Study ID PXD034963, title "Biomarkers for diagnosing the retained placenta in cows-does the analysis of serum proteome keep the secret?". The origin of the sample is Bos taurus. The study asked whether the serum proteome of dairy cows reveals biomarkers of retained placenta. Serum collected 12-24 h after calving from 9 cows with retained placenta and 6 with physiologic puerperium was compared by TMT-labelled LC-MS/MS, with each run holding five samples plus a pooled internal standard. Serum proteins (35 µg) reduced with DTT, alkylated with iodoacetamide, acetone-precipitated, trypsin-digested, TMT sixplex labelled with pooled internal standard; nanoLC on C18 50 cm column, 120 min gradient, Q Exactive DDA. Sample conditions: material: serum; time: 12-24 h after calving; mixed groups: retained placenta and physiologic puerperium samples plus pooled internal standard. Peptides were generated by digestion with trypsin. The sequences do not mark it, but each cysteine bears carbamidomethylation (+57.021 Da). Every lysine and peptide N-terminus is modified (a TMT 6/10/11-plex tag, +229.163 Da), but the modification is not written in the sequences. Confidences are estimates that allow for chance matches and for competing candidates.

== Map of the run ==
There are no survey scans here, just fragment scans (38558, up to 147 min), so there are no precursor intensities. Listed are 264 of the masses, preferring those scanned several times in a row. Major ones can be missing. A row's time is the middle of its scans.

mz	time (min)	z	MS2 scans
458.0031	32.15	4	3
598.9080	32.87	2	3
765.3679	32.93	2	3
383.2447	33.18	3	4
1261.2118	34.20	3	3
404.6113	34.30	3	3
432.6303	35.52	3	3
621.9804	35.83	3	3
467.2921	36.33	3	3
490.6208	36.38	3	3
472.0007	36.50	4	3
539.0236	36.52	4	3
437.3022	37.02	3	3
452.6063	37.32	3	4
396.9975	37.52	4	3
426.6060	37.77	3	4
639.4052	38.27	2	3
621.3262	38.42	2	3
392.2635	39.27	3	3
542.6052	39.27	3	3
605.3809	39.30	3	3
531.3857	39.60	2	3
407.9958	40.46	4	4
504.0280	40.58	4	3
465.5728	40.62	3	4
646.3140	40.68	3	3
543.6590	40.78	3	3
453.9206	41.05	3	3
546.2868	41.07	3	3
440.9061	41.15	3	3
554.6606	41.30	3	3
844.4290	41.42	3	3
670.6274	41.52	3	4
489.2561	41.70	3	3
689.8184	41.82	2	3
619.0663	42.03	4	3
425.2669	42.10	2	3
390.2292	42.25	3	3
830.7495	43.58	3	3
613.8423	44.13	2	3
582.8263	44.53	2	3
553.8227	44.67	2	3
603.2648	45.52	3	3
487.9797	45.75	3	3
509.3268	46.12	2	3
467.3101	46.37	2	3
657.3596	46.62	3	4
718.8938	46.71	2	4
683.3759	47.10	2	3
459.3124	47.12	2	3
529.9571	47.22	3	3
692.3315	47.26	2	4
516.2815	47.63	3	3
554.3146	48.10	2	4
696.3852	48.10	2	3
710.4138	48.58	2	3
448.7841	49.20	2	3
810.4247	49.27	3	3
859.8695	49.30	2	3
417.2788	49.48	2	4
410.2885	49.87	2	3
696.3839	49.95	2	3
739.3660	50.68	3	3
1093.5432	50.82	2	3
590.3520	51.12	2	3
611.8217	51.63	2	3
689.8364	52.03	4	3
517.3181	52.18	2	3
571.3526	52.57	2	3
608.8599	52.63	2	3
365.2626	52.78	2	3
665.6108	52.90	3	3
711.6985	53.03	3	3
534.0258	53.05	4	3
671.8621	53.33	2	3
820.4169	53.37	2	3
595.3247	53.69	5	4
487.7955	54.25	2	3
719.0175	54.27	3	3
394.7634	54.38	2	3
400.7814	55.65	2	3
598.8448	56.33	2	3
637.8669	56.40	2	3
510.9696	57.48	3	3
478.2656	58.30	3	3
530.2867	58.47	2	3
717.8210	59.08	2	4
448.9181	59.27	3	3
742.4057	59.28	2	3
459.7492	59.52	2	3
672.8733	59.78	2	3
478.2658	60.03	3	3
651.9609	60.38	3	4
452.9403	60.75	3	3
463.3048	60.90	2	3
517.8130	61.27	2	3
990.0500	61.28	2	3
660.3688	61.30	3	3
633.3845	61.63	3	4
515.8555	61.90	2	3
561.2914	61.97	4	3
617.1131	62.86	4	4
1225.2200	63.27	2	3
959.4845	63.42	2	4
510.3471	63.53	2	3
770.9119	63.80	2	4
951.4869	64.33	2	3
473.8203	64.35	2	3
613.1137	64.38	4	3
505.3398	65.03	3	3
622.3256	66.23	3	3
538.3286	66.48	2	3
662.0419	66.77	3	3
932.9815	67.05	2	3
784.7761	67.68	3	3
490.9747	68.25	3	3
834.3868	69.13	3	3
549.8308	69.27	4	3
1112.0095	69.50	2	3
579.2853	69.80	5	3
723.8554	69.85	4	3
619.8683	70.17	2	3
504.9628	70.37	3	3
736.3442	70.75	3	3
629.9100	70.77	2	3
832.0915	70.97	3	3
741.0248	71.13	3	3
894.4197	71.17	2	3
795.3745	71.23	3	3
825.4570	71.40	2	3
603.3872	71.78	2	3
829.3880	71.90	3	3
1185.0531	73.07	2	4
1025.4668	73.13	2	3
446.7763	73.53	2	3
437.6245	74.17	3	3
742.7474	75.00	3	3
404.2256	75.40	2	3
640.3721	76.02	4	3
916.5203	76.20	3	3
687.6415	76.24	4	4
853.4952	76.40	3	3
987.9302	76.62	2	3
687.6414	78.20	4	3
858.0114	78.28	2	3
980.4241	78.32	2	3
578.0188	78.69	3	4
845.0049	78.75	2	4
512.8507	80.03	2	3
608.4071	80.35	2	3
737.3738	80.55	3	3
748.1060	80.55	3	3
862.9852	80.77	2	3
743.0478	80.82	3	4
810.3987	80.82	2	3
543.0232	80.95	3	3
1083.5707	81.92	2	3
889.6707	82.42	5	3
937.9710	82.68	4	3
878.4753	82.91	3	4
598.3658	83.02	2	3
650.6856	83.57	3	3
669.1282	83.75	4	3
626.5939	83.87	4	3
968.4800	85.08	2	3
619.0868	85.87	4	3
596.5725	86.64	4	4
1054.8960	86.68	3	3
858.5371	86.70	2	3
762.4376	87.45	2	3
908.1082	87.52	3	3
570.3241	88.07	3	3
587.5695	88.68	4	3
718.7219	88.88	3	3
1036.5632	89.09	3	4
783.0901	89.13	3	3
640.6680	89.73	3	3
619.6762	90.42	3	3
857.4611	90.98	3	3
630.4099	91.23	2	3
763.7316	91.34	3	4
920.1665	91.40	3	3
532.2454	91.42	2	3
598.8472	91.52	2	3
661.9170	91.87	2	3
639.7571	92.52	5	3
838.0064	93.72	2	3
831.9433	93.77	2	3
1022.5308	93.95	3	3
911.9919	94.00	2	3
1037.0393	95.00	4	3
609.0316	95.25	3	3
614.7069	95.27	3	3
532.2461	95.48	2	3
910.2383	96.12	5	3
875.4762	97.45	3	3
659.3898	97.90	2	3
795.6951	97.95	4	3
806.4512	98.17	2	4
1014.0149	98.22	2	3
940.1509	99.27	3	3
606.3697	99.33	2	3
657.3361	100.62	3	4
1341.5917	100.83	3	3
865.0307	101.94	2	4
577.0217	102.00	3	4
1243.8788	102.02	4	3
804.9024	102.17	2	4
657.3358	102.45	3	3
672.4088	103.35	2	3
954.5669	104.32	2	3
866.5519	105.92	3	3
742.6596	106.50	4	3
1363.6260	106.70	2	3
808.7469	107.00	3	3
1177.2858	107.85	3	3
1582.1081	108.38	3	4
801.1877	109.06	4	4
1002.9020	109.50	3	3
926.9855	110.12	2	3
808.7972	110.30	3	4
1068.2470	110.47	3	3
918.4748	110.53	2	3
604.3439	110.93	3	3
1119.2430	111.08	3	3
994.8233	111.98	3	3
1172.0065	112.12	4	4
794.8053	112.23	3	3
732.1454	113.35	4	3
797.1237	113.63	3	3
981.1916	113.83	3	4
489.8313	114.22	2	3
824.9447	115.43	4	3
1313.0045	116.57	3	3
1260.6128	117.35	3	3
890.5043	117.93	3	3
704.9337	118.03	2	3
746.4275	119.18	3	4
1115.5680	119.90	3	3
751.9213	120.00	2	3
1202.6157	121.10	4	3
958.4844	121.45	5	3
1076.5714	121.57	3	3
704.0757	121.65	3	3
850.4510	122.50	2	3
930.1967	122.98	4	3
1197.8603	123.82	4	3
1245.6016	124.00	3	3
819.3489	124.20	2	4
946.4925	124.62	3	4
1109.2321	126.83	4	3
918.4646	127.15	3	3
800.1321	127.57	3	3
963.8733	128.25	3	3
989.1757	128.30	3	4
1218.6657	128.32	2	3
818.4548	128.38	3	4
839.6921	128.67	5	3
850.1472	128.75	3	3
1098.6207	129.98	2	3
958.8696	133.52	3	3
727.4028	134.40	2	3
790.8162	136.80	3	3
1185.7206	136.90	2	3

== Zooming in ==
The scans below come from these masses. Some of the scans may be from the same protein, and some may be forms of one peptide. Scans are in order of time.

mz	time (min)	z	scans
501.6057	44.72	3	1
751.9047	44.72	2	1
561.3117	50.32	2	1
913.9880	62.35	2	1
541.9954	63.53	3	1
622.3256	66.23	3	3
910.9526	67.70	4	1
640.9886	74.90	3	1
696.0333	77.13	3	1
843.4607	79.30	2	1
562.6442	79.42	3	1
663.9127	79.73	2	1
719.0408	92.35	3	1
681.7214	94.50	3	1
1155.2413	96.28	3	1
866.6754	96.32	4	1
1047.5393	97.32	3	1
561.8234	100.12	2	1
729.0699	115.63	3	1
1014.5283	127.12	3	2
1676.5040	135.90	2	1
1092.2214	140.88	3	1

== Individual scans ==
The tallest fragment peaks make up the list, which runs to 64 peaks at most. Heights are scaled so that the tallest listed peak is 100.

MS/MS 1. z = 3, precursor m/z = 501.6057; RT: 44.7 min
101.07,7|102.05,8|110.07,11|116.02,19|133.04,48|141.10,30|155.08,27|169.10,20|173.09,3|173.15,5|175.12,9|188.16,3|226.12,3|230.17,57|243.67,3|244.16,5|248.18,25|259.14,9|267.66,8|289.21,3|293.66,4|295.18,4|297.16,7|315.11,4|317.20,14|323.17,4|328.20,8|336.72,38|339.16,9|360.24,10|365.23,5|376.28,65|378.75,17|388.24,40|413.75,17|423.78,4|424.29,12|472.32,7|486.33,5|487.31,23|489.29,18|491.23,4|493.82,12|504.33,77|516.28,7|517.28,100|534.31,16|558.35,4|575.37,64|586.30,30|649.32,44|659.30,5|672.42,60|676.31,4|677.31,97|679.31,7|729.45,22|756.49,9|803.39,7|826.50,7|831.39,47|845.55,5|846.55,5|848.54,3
Candidate peptides:
- SAECPGPAQK (high, 99%)
Source protein: Fetuin-B (FETUB, Q58D62)
Marked peaks:
y1 376.28
y2 504.33
y3 575.37
y4 672.42
y4^2 336.72
y5 729.45
y5^2 365.23
y6 826.50
y6^2 413.75
b1 317.20
b2 388.24
b3 517.28
b4 677.31
b6 831.39
y2-18 486.33
y2-17 487.31
y2-17^2 244.16
y4-17^2 328.20
b4-18 659.30
a1 289.21
a2 360.24
a3 489.29
a4 649.32
a6 803.39
int. PA-28 141.10
int. PG 155.08
int. PA 169.10
int. GPA 226.12
int. PAQ 297.16
int. CPG 315.11
int. PGPA 323.17
imm Q 101.07
imm E 102.05
imm C(cam) 133.04
tag ion 230.17

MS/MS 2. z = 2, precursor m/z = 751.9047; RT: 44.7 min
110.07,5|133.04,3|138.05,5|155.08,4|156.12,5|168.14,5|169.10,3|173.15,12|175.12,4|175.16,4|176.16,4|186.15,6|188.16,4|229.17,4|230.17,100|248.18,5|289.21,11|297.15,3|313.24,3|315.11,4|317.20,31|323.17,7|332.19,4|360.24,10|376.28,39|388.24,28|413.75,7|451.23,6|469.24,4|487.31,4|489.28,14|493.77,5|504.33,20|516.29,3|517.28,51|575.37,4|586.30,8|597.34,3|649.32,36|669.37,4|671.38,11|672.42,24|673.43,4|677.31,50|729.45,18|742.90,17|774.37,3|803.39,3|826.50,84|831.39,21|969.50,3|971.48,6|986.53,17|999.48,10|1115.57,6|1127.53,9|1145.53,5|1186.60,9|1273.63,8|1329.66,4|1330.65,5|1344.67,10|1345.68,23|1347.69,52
Same neutral mass as scan 1, at another charge and at about the same time. Shared peaks include scan 1's b6, y1, y2, y3, y4, y5, y6 and y6^2.
Candidate peptides:
- SAECPGPAQK (high, 99%)
Source protein: Fetuin-B (FETUB, Q58D62)
Marked peaks:
y1 376.28
y2 504.33
y3 575.37
y4 672.42
y5 729.45
y6 826.50
y6^2 413.75
y7 986.53
y7^2 493.77
y8 1115.57
y9 1186.60
b1 317.20
b2 388.24
b3 517.28
b4 677.31
b5 774.37
b6 831.39
b8 999.48
b9 1127.53
y2-17 487.31
y7-17 969.50
a1 289.21
a2 360.24
a3 489.28
a4 649.32
a6 803.39
a8 971.48
precursor-18^2 742.90
int. PG 155.08
int. PA 169.10
int. PAQ 297.15
int. CPG 315.11
int. PGPA 323.17
int. PGPAQ 451.23
imm C(cam) 133.04
tag ion 230.17

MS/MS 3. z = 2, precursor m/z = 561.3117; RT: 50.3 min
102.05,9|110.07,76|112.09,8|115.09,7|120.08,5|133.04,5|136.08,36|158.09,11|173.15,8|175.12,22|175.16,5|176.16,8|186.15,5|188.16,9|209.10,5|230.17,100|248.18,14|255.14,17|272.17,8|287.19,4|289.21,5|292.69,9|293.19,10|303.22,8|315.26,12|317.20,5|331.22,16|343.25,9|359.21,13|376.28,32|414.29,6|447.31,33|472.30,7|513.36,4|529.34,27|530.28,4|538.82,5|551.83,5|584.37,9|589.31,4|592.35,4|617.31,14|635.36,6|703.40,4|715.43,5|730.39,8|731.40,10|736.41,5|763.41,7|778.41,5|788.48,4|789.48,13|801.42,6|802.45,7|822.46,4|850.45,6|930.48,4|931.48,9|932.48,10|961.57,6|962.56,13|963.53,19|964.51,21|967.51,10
Candidate peptides:
- ELYTNPR (high, 99%)
Source protein: Maltase-glucoamylase (MGAM, A0ABI0NWJ5)
Marked peaks:
y1 175.12
y2 272.17
y6 763.41
b1 359.21
b2 472.30
b3 635.36
b4 736.41
b5 850.45
y1-17 158.09
y2-17 255.14
b6-17 930.48
a1 331.22
a5 822.46
imm E 102.05
imm R-17 112.09
imm Y 136.08
tag ion 230.17

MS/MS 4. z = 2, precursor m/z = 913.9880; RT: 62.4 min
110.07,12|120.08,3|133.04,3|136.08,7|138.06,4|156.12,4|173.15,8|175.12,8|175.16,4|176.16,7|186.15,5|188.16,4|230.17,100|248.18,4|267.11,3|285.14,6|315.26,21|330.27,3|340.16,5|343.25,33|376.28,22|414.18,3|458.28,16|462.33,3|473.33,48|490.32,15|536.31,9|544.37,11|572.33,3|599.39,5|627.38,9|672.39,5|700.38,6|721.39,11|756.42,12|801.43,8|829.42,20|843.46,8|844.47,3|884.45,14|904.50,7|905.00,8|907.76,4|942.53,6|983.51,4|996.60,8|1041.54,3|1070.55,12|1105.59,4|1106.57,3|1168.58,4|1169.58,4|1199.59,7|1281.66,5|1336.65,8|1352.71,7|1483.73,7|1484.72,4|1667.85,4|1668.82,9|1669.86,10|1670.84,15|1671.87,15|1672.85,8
Candidate peptides:
- IFHESVYGQCK with an M+1 precursor (high, 99%)
Source protein: Fetuin-B (FETUB, Q58D62)
Marked peaks:
y1 376.28
y2 536.31
y4 721.39
y5 884.45
y6 983.51
y7 1070.55
y8 1199.59
y9 1336.65
b1 343.25
b2 490.32
b3 627.38
b4 756.42
b5 843.46
b6 942.53
b7 1105.59
a1 315.26
a2 462.33
a3 599.39
imm H 110.07
imm F 120.08
imm C(cam) 133.04
imm Y 136.08
tag ion 230.17

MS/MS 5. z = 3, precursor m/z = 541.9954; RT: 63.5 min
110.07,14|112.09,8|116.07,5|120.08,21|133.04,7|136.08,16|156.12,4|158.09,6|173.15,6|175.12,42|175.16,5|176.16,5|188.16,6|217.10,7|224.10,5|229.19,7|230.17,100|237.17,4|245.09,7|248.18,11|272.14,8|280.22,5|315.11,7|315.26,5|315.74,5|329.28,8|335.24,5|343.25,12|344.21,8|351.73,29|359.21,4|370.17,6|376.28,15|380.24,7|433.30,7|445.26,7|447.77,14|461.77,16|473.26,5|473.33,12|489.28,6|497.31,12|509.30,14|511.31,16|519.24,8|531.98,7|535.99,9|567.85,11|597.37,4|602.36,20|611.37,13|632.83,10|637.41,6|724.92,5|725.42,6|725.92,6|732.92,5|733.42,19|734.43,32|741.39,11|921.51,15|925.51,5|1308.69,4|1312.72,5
Candidate peptides:
- KDGYVLSLNR with an M+1 precursor (high, 99%)
Source protein: Fetuin-B (FETUB, Q58D62)
Marked peaks:
y1 175.12
y4 489.28
y5 602.36
y8 921.51
b2^2 351.73
b3^2 380.24
b4^2 461.77
b5^2 511.31
b6^2 567.85
b7^2 611.37
b9^2 724.92
y1-17 158.09
y2-17 272.14
precursor-17^3 535.99
imm R-17 112.09
imm Y 136.08
tag ion 230.17
b9^2 13C 725.42

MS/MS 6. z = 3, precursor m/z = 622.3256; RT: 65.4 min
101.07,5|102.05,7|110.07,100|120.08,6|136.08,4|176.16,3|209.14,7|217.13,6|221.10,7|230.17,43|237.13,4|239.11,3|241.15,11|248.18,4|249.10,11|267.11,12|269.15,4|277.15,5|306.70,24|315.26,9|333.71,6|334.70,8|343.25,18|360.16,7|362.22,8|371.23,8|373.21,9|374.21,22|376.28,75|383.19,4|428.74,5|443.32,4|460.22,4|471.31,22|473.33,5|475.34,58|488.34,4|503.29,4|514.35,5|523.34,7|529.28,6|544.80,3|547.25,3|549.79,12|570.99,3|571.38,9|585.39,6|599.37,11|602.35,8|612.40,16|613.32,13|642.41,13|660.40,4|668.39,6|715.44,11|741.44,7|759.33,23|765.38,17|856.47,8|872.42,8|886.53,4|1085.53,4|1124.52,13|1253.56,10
Candidate peptides: no reliable match

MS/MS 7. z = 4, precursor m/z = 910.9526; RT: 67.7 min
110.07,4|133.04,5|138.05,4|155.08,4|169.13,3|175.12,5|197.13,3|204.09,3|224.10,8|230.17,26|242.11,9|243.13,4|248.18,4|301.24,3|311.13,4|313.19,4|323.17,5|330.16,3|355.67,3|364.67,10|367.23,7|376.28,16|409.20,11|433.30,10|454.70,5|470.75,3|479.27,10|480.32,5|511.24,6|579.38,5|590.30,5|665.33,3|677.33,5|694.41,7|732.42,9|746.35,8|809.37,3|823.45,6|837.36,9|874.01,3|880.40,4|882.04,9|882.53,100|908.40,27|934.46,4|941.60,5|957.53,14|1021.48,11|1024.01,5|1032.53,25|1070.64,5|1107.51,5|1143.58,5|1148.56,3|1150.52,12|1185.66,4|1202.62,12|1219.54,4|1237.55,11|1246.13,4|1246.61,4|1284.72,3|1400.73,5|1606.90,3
Candidate peptides:
- SEGSSCALESPGSVPVGICHGSLGEPQGNQGK (fairly high, 90%)
Source protein: Fetuin-B (FETUB, Q58D62)
Marked peaks:
y1 376.28
y2 433.30
y5 732.42
y7 957.53
y7^2 479.27
y12 1400.73
y16^2 934.46
y18^2 1032.53
y22^2 1202.62
y23^2 1246.13
b4 590.30
b5 677.33
b6 837.36
b7 908.40
b8 1021.48
b9 1150.52
b10 1237.55
y7-17^2 470.75
y18-17^2 1024.01
b10-18 1219.54
a6 809.37
a7 880.40
int. SPG-18 224.10
int. SPG 242.11
int. LES 330.16
imm H 110.07
imm C(cam) 133.04
tag ion 230.17

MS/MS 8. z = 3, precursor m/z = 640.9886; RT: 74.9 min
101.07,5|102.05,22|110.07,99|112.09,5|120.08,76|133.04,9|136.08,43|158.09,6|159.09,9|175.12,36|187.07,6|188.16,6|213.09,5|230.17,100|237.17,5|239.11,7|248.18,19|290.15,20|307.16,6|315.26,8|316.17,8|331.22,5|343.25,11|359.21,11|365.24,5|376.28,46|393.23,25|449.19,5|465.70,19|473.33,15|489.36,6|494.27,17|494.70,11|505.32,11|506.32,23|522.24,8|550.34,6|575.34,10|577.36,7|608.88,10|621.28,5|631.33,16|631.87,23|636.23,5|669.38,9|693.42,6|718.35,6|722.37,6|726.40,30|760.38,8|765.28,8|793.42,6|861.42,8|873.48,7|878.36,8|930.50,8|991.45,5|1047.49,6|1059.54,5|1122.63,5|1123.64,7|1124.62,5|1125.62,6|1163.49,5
Candidate peptides:
- YLYGFGETEHTAFR with an M+1 precursor (high, 99%)
Source protein: Maltase-glucoamylase (MGAM, A0ABI0NWJ5)
Marked peaks:
y1 175.12
y4 494.27
y5 631.33
y5^2 316.17
y6 760.38
y7 861.42
y9 1047.49
b1 393.23
b2 506.32
b3 669.38
b4 726.40
b5 873.48
b6 930.50
b7 1059.54
y1-17 158.09
y5-18^2 307.16
a1 365.24
int. GE 187.07
int. HT 239.11
imm E 102.05
imm H 110.07
imm R-17 112.09
imm F 120.08
imm Y 136.08
tag ion 230.17

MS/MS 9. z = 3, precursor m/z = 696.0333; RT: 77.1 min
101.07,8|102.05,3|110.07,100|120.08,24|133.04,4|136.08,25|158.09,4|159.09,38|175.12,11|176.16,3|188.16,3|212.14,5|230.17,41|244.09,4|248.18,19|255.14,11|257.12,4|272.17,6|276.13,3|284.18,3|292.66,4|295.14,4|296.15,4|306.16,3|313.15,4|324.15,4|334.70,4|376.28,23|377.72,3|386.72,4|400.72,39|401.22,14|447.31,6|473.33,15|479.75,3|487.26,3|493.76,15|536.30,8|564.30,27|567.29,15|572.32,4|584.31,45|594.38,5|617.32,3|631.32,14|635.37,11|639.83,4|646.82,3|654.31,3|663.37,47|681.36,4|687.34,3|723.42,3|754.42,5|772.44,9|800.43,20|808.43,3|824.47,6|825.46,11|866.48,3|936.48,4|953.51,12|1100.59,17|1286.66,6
Candidate peptides:
- GNYVHWFQQIPGSAPR (medium, 75%)
- anything else (very low, 25%)
Marked peaks:
y1 175.12
y2 272.17
y5 487.26
y6 584.31
y6^2 292.66
y8 825.46
y9 953.51
y10 1100.59
y11 1286.66
b3 564.30
b4 663.37
b5 800.43
b5^2 400.72
b6^2 493.76
b7^2 567.29
b8^2 631.32
y1-17 158.09
y2-17 255.14
y8-17 808.43
a3 536.30
a4 635.37
int. QQ 257.12
int. FQ 276.13
int. HW-28 296.15
int. PGSA 313.15
int. HW 324.15
imm Q 101.07
imm H 110.07
imm F 120.08
imm Y 136.08
imm W 159.09
tag ion 230.17

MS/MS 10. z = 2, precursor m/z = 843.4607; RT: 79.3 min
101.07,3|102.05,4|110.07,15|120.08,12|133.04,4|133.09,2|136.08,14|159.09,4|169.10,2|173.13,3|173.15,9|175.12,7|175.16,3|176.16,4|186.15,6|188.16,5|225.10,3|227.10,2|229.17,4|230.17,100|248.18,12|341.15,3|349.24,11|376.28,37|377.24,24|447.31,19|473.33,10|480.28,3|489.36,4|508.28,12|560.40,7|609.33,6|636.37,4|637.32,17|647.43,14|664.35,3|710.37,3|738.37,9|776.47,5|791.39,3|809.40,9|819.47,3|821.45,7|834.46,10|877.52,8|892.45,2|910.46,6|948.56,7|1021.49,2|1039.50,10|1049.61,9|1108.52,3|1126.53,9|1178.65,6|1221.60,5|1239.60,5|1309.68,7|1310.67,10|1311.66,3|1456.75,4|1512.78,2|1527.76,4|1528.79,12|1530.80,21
Candidate peptides:
- FMETATESLAK (high, 99%)
Source protein: Fetuin-B (FETUB, Q58D62)
Marked peaks:
y1 376.28
y2 447.31
y3 560.40
y4 647.43
y5 776.47
y6 877.52
y7 948.56
y8 1049.61
y9 1178.65
y10 1309.68
b1 377.24
b2 508.28
b3 637.32
b4 738.37
b5 809.40
b6 910.46
b7 1039.50
b8 1126.53
b9 1239.60
b5-18 791.39
b6-18 892.45
b7-18 1021.49
b8-18 1108.52
b9-18 1221.60
a1 349.24
a2 480.28
a3 609.33
a4 710.37
precursor-18^2 834.46
imm E 102.05
imm F 120.08
tag ion 230.17

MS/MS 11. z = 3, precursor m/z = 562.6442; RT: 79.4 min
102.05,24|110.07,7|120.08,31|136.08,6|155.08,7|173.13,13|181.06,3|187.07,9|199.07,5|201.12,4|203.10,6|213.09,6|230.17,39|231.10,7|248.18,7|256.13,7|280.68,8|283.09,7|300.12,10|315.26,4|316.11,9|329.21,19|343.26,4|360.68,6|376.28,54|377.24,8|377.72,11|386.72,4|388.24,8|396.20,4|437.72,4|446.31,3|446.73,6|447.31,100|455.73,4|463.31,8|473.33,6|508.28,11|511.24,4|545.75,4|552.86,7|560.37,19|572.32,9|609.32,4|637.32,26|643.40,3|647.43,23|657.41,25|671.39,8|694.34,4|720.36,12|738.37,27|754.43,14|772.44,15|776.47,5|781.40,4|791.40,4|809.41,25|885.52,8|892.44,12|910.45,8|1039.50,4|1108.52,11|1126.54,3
Same neutral mass as scan 10, in a different charge state and at about the same time. The peaks in common include scan 10's b4, b5, b6, b7, y1, y2, y4 and y5.
Candidate peptides:
- FMETATESLAK (high, 99%)
Source protein: Fetuin-B (FETUB, Q58D62)
Marked peaks:
y1 376.28
y2 447.31
y4 647.43
y5 776.47
b1 377.24
b2 508.28
b3 637.32
b4 738.37
b5 809.41
b6 910.45
b7 1039.50
b4-18 720.36
b5-18 791.40
b6-18 892.44
b8-18 1108.52
a3 609.32
int. SL-28 173.13
int. SL 201.12
int. ET-28 203.10
int. ET-18 213.09
int. ET 231.10
imm E 102.05
imm F 120.08
tag ion 230.17

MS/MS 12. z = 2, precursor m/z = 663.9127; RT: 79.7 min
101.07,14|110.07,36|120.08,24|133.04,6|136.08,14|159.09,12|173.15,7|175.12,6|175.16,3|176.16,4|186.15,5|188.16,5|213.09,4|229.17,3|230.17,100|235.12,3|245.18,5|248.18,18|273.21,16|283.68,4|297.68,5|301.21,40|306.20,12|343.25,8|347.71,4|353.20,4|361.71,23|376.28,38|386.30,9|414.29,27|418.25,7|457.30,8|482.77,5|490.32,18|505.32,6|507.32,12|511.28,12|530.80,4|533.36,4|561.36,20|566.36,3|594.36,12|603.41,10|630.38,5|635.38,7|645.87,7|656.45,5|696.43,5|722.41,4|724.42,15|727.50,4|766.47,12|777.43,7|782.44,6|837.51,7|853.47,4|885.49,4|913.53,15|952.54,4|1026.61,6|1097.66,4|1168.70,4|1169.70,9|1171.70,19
Candidate peptides:
- AIFYINK (high, 99%)
Source protein: Fetuin-B (FETUB, Q58D62)
Marked peaks:
y1 376.28
y2 490.32
y3 603.41
y4 766.47
y5 913.53
y6 1026.61
b1 301.21
b2 414.29
b3 561.36
b4 724.42
b5 837.51
a1 273.21
a2 386.30
a3 533.36
a4 696.43
imm F 120.08
imm Y 136.08
tag ion 230.17
Apparently also in the isolation window: LNHQLEGLAFQMK/3 at m/z 663.04, with b2 457.30, y2 507.32, b3 594.36, y3 635.38, b4 722.41, y4 782.44

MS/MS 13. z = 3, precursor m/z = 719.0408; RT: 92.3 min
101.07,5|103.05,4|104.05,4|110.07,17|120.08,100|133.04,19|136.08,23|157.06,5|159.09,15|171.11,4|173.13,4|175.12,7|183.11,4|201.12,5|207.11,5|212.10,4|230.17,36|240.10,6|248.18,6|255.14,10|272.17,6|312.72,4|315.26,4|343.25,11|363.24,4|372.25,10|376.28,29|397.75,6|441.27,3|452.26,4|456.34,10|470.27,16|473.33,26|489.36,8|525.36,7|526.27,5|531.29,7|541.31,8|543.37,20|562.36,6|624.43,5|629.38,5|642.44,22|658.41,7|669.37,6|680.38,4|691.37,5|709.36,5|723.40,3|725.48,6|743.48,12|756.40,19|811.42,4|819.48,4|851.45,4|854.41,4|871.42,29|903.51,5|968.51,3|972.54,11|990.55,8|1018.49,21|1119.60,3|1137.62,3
Candidate peptides:
- IISVTCSFFN[+0.9840]SQAPTPR (high, 99%)
Source protein: Fetuin-B (FETUB, Q58D62)
Marked peaks:
y1 175.12
y2 272.17
y4 470.27
y5 541.31
y6 669.37
y7 756.40
y8 871.42
y9 1018.49
b1 343.25
b2 456.34
b3 543.37
b4 642.44
b5 743.48
b6 903.51
b7 990.55
b8 1137.62
y2-17 255.14
y4-18 452.26
y8-17 854.41
b3-18 525.36
b4-18 624.43
b5-18 725.48
b7-18 972.54
b8-18 1119.60
a1 315.26
int. IS-28 173.13
int. IS-18 183.11
int. IS 201.12
imm Q 101.07
imm F 120.08
imm C(cam) 133.04
tag ion 230.17

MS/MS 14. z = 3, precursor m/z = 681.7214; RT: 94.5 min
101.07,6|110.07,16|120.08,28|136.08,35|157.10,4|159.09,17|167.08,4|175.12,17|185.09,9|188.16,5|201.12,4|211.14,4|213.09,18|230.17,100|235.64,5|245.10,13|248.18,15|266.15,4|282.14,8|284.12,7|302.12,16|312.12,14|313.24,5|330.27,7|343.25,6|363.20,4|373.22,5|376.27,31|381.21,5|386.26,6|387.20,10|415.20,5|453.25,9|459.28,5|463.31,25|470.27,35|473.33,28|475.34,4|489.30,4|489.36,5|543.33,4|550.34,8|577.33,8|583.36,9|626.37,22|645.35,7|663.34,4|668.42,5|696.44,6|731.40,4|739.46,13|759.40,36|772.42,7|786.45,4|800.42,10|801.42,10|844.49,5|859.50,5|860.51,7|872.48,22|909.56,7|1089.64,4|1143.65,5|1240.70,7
Candidate peptides: unidentified

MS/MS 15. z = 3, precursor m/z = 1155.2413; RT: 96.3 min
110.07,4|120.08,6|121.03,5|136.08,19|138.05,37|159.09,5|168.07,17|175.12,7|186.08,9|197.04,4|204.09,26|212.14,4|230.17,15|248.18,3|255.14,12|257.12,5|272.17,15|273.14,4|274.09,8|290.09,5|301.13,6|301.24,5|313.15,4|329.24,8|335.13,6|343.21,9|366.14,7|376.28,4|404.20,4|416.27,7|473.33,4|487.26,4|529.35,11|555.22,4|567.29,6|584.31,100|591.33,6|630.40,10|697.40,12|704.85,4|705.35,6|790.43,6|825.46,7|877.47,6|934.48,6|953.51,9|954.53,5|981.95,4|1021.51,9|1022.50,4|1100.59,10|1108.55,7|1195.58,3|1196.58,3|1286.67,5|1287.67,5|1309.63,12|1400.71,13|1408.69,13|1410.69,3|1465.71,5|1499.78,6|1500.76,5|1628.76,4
Candidate peptides:
- VSITCSGTYSNVGTGNYVSWFQQIPGSAPR with an M+1 precursor (fairly high, 95%)
Source protein: Ig lamda chain variable region (A0A6B9SBK7)
Marked peaks:
y1 175.12
y2 272.17
y3 343.21
y5 487.26
y6 584.31
y7 697.40
y8 825.46
y9 953.51
y10 1100.59
y11 1286.67
b1 329.24
b2 416.27
b3 529.35
b4 630.40
b5 790.43
b6 877.47
b7 934.48
y2-17 255.14
y6-17 567.29
a1 301.24
int. QQ 257.12
int. PGSA 313.15
int. GNY 335.13
int. FQQ 404.20
imm F 120.08
imm Y 136.08
imm W 159.09
tag ion 230.17
y11 13C 1287.67

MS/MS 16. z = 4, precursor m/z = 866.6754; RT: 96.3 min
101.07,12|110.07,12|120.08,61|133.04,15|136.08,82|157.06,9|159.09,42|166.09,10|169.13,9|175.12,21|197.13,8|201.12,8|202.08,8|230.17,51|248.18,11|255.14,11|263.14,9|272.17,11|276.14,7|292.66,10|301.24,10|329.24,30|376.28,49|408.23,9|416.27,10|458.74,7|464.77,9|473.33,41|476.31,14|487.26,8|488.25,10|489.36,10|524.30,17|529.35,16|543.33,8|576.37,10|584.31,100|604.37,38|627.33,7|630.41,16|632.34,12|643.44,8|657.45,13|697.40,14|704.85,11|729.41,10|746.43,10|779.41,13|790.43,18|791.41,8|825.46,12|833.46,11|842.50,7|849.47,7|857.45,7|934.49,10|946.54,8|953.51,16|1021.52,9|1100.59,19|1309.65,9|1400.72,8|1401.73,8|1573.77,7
Candidate peptides:
- VSITCSGTYSN[+0.9840]VGTGNYVSWFQQIPGSAPR (low, 40%)
- VSITCSGTYSNVGTGN[+0.9840]YVSWFQQIPGSAPR (low, 40%)
- VSITCSGTYSNVGTGNYVSWFQQIPGSAPR with an M+1 precursor (very low, 5%)
Source protein: Ig lamda chain variable region (A0A6B9SBK7)
Marked peaks for the first candidate:
y1 175.12
y2 272.17
y5 487.26
y6 584.31
y6^2 292.66
y7 697.40
y8 825.46
y9 953.51
y10 1100.59
b1 329.24
b2 416.27
b3 529.35
b4 630.41
b5 790.43
b7 934.49
y2-17 255.14
a1 301.24
int. SI 201.12
int. YV 263.14
int. FQ 276.14
imm Q 101.07
imm F 120.08
imm C(cam) 133.04
imm Y 136.08
imm W 159.09
tag ion 230.17

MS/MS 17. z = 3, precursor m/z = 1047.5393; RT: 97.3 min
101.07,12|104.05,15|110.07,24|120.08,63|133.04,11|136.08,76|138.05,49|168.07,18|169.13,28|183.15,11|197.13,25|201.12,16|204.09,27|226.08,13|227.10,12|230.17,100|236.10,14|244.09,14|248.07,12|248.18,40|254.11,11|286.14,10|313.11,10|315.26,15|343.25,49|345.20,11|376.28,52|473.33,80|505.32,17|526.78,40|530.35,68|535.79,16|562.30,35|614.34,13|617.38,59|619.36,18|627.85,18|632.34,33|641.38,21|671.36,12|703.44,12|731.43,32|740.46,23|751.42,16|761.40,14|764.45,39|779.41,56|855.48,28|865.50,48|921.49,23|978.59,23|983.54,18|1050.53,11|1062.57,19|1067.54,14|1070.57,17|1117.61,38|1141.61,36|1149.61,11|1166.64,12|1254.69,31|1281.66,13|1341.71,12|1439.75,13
Candidate peptides:
- LPSNVDQSALSCSLSADGMLTFSGPK (high, 99%)
Source protein: Alpha-crystallin A chain (CRYAA, P02470)
Marked peaks:
y1 376.28
y2 473.33
y3 530.35
y4 617.38
y5 764.45
y6 865.50
y7 978.59
y9 1166.64
y10 1281.66
y12 1439.75
b1 343.25
b4 641.38
b5 740.46
b6 855.48
b7 983.54
b8 1070.57
b9 1141.61
b10 1254.69
b11 1341.71
y9-17 1149.61
a1 315.26
int. LS 201.12
int. DQ 244.09
int. SC 248.07
imm Q 101.07
imm M 104.05
imm F 120.08
imm C(cam) 133.04
tag ion 230.17

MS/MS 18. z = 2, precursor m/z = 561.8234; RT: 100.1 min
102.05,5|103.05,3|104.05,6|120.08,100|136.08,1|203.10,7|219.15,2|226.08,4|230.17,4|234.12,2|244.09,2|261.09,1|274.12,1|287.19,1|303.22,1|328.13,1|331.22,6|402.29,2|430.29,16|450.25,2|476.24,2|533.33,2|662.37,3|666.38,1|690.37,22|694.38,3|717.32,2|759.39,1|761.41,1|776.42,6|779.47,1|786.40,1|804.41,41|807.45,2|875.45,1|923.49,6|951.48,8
Candidate peptides:
- GYPFILPS (high, 98%)
Source protein: Fetuin-B (FETUB, Q58D62)
Marked peaks:
y2 203.10
b1 287.19
b2 450.25
b4 694.38
a4 666.38
imm F 120.08
imm Y 136.08
tag ion 230.17

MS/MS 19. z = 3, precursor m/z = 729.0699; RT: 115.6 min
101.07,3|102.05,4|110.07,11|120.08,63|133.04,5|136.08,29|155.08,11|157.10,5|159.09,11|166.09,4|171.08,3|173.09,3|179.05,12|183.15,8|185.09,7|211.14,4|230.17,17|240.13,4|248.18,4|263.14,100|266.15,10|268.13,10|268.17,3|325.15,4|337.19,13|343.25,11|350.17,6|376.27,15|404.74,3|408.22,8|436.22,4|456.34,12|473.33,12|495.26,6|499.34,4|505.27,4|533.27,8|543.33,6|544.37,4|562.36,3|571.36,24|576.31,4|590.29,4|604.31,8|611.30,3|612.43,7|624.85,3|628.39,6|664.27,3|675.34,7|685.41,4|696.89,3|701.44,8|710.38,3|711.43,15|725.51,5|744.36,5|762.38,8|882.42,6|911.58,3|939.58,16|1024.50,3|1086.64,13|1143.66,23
Candidate peptides: no reliable match

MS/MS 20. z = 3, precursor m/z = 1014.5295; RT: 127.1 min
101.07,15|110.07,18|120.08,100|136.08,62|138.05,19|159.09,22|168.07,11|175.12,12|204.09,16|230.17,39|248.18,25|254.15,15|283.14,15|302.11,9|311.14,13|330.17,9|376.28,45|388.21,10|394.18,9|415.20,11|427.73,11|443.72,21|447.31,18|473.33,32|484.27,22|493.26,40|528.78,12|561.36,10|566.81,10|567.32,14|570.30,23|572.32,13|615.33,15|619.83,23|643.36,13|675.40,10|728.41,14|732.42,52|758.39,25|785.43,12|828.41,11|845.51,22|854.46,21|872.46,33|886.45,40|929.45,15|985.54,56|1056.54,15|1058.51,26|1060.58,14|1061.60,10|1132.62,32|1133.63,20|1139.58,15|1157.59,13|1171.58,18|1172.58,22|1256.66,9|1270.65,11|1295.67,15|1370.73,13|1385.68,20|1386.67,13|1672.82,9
Candidate peptides:
- QEAGLGSLFYFTLDVLETGCHVLSR (high, 99%)
Source protein: Fetuin-B (FETUB, Q58D62)
Marked peaks:
y1 175.12
y7 828.41
y8 929.45
y9 1058.51
y10 1171.58
y11 1270.65
y12 1385.68
y20^2 1157.59
b4 615.33
b5 728.41
b6 785.43
b7 872.46
b8 985.54
b9 1132.62
b10 1295.67
b7-18 854.46
int. TLD 330.17
imm Q 101.07
imm H 110.07
imm F 120.08
imm Y 136.08
tag ion 230.17
y10 13C 1172.58

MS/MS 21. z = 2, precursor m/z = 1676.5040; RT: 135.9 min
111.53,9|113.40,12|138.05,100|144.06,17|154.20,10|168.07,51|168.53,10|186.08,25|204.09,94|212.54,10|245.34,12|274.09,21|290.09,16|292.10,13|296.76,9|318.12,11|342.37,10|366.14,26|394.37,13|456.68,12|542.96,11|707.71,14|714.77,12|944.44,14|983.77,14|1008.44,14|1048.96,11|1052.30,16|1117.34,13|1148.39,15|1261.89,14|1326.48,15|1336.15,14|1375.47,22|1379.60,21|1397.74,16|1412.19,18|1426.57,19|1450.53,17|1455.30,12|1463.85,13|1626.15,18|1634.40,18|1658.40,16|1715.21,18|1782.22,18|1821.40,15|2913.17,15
Candidate peptides: none found

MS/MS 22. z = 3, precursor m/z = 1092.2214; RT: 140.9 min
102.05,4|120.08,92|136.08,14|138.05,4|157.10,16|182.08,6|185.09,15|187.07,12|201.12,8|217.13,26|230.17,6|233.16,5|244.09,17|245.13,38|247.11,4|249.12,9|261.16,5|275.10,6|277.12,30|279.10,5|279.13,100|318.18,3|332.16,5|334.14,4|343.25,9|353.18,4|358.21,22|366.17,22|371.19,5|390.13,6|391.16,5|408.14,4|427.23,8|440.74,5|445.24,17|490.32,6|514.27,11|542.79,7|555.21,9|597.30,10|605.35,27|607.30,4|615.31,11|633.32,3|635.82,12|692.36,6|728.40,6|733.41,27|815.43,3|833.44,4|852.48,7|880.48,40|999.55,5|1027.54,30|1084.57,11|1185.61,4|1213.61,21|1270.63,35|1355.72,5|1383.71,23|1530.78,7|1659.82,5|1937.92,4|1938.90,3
Candidate peptides:
- LFDQFFGEGLFEYDLLPFLSSTISPY (high, 99%)
Source protein: Alpha-crystallin A chain (CRYAA, P02470)
Marked peaks:
y1 182.08
y2 279.13
y3 366.17
b1 343.25
b2 490.32
b3 605.35
b4 733.41
b5 880.48
b6 1027.54
b7 1084.57
b8 1213.61
b9 1270.63
b10 1383.71
b11 1530.78
b12 1659.82
b14 1937.92
a5 852.48
a6 999.55
a8 1185.61
a10 1355.72
int. SP-28 157.10
int. SP 185.09
int. GE 187.07
int. LS 201.12
int. PF-28 217.13
int. LF-28 233.16
int. DQ 244.09
int. PF 245.13
int. FE-28 249.12
int. LF 261.16
int. FE 277.12
int. GLF 318.18
int. FGE 334.14
int. LPF 358.21
int. EYD-18 390.13
int. FDQ 391.16
int. EYD 408.14
int. PFLS 445.24
int. FEYD 555.21
imm E 102.05
imm F 120.08
imm Y 136.08
tag ion 230.17

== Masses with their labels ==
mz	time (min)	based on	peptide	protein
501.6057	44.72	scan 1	SAECPGPAQK	FETUB
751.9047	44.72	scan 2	SAECPGPAQK	FETUB
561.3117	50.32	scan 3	ELYTNPR	MGAM
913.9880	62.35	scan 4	IFHESVYGQCK with an M+1 precursor	FETUB
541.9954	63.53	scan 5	KDGYVLSLNR with an M+1 precursor	FETUB
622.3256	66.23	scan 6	unassigned	-
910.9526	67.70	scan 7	SEGSSCALESPGSVPVGICHGSLGEPQGNQGK	FETUB
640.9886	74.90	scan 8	YLYGFGETEHTAFR with an M+1 precursor	MGAM
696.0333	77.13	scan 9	GNYVHWFQQIPGSAPR (uncertain)	-
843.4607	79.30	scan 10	FMETATESLAK	FETUB
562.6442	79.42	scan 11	FMETATESLAK	FETUB
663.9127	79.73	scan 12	AIFYINK	FETUB
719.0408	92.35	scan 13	IISVTCSFFN[+0.9840]SQAPTPR	FETUB
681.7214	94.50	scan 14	unassigned	-
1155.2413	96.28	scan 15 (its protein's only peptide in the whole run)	VSITCSGTYSNVGTGNYVSWFQQIPGSAPR with an M+1 precursor	Ig lamda chain variable region (A0A6B9SBK7) (rests on one peptide)
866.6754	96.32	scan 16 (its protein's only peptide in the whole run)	VSITCSGTYSN[+0.9840]VGTGNYVSWFQQIPGSAPR (uncertain)	Ig lamda chain variable region (A0A6B9SBK7) (rests on one peptide)
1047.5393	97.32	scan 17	LPSNVDQSALSCSLSADGMLTFSGPK	CRYAA
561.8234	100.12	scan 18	GYPFILPS	FETUB
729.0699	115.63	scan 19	unassigned	-
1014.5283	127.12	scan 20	QEAGLGSLFYFTLDVLETGCHVLSR	FETUB
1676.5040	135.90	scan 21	unassigned	-
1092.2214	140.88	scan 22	LFDQFFGEGLFEYDLLPFLSSTISPY	CRYAA

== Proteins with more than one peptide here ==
- Scans 1, 2, 4, 5, 7, 10, 11, 12, 13, 18 and 20: 9 peptides of Fetuin-B (FETUB, Q58D62). These scans cover residues 57-66, 75-99, 109-126, 168-178, 220-268 and 370-387 of its 387 residues.
- Scans 3 and 8: 2 peptides of Maltase-glucoamylase (MGAM, A0ABI0NWJ5). These scans cover residues 1102-1115 and 1372-1378 of its 1850 residues.
- Scans 17 and 22: 2 peptides of Alpha-crystallin A chain (CRYAA, P02470). These scans cover residues 22-47 and 120-145 of its 173 residues.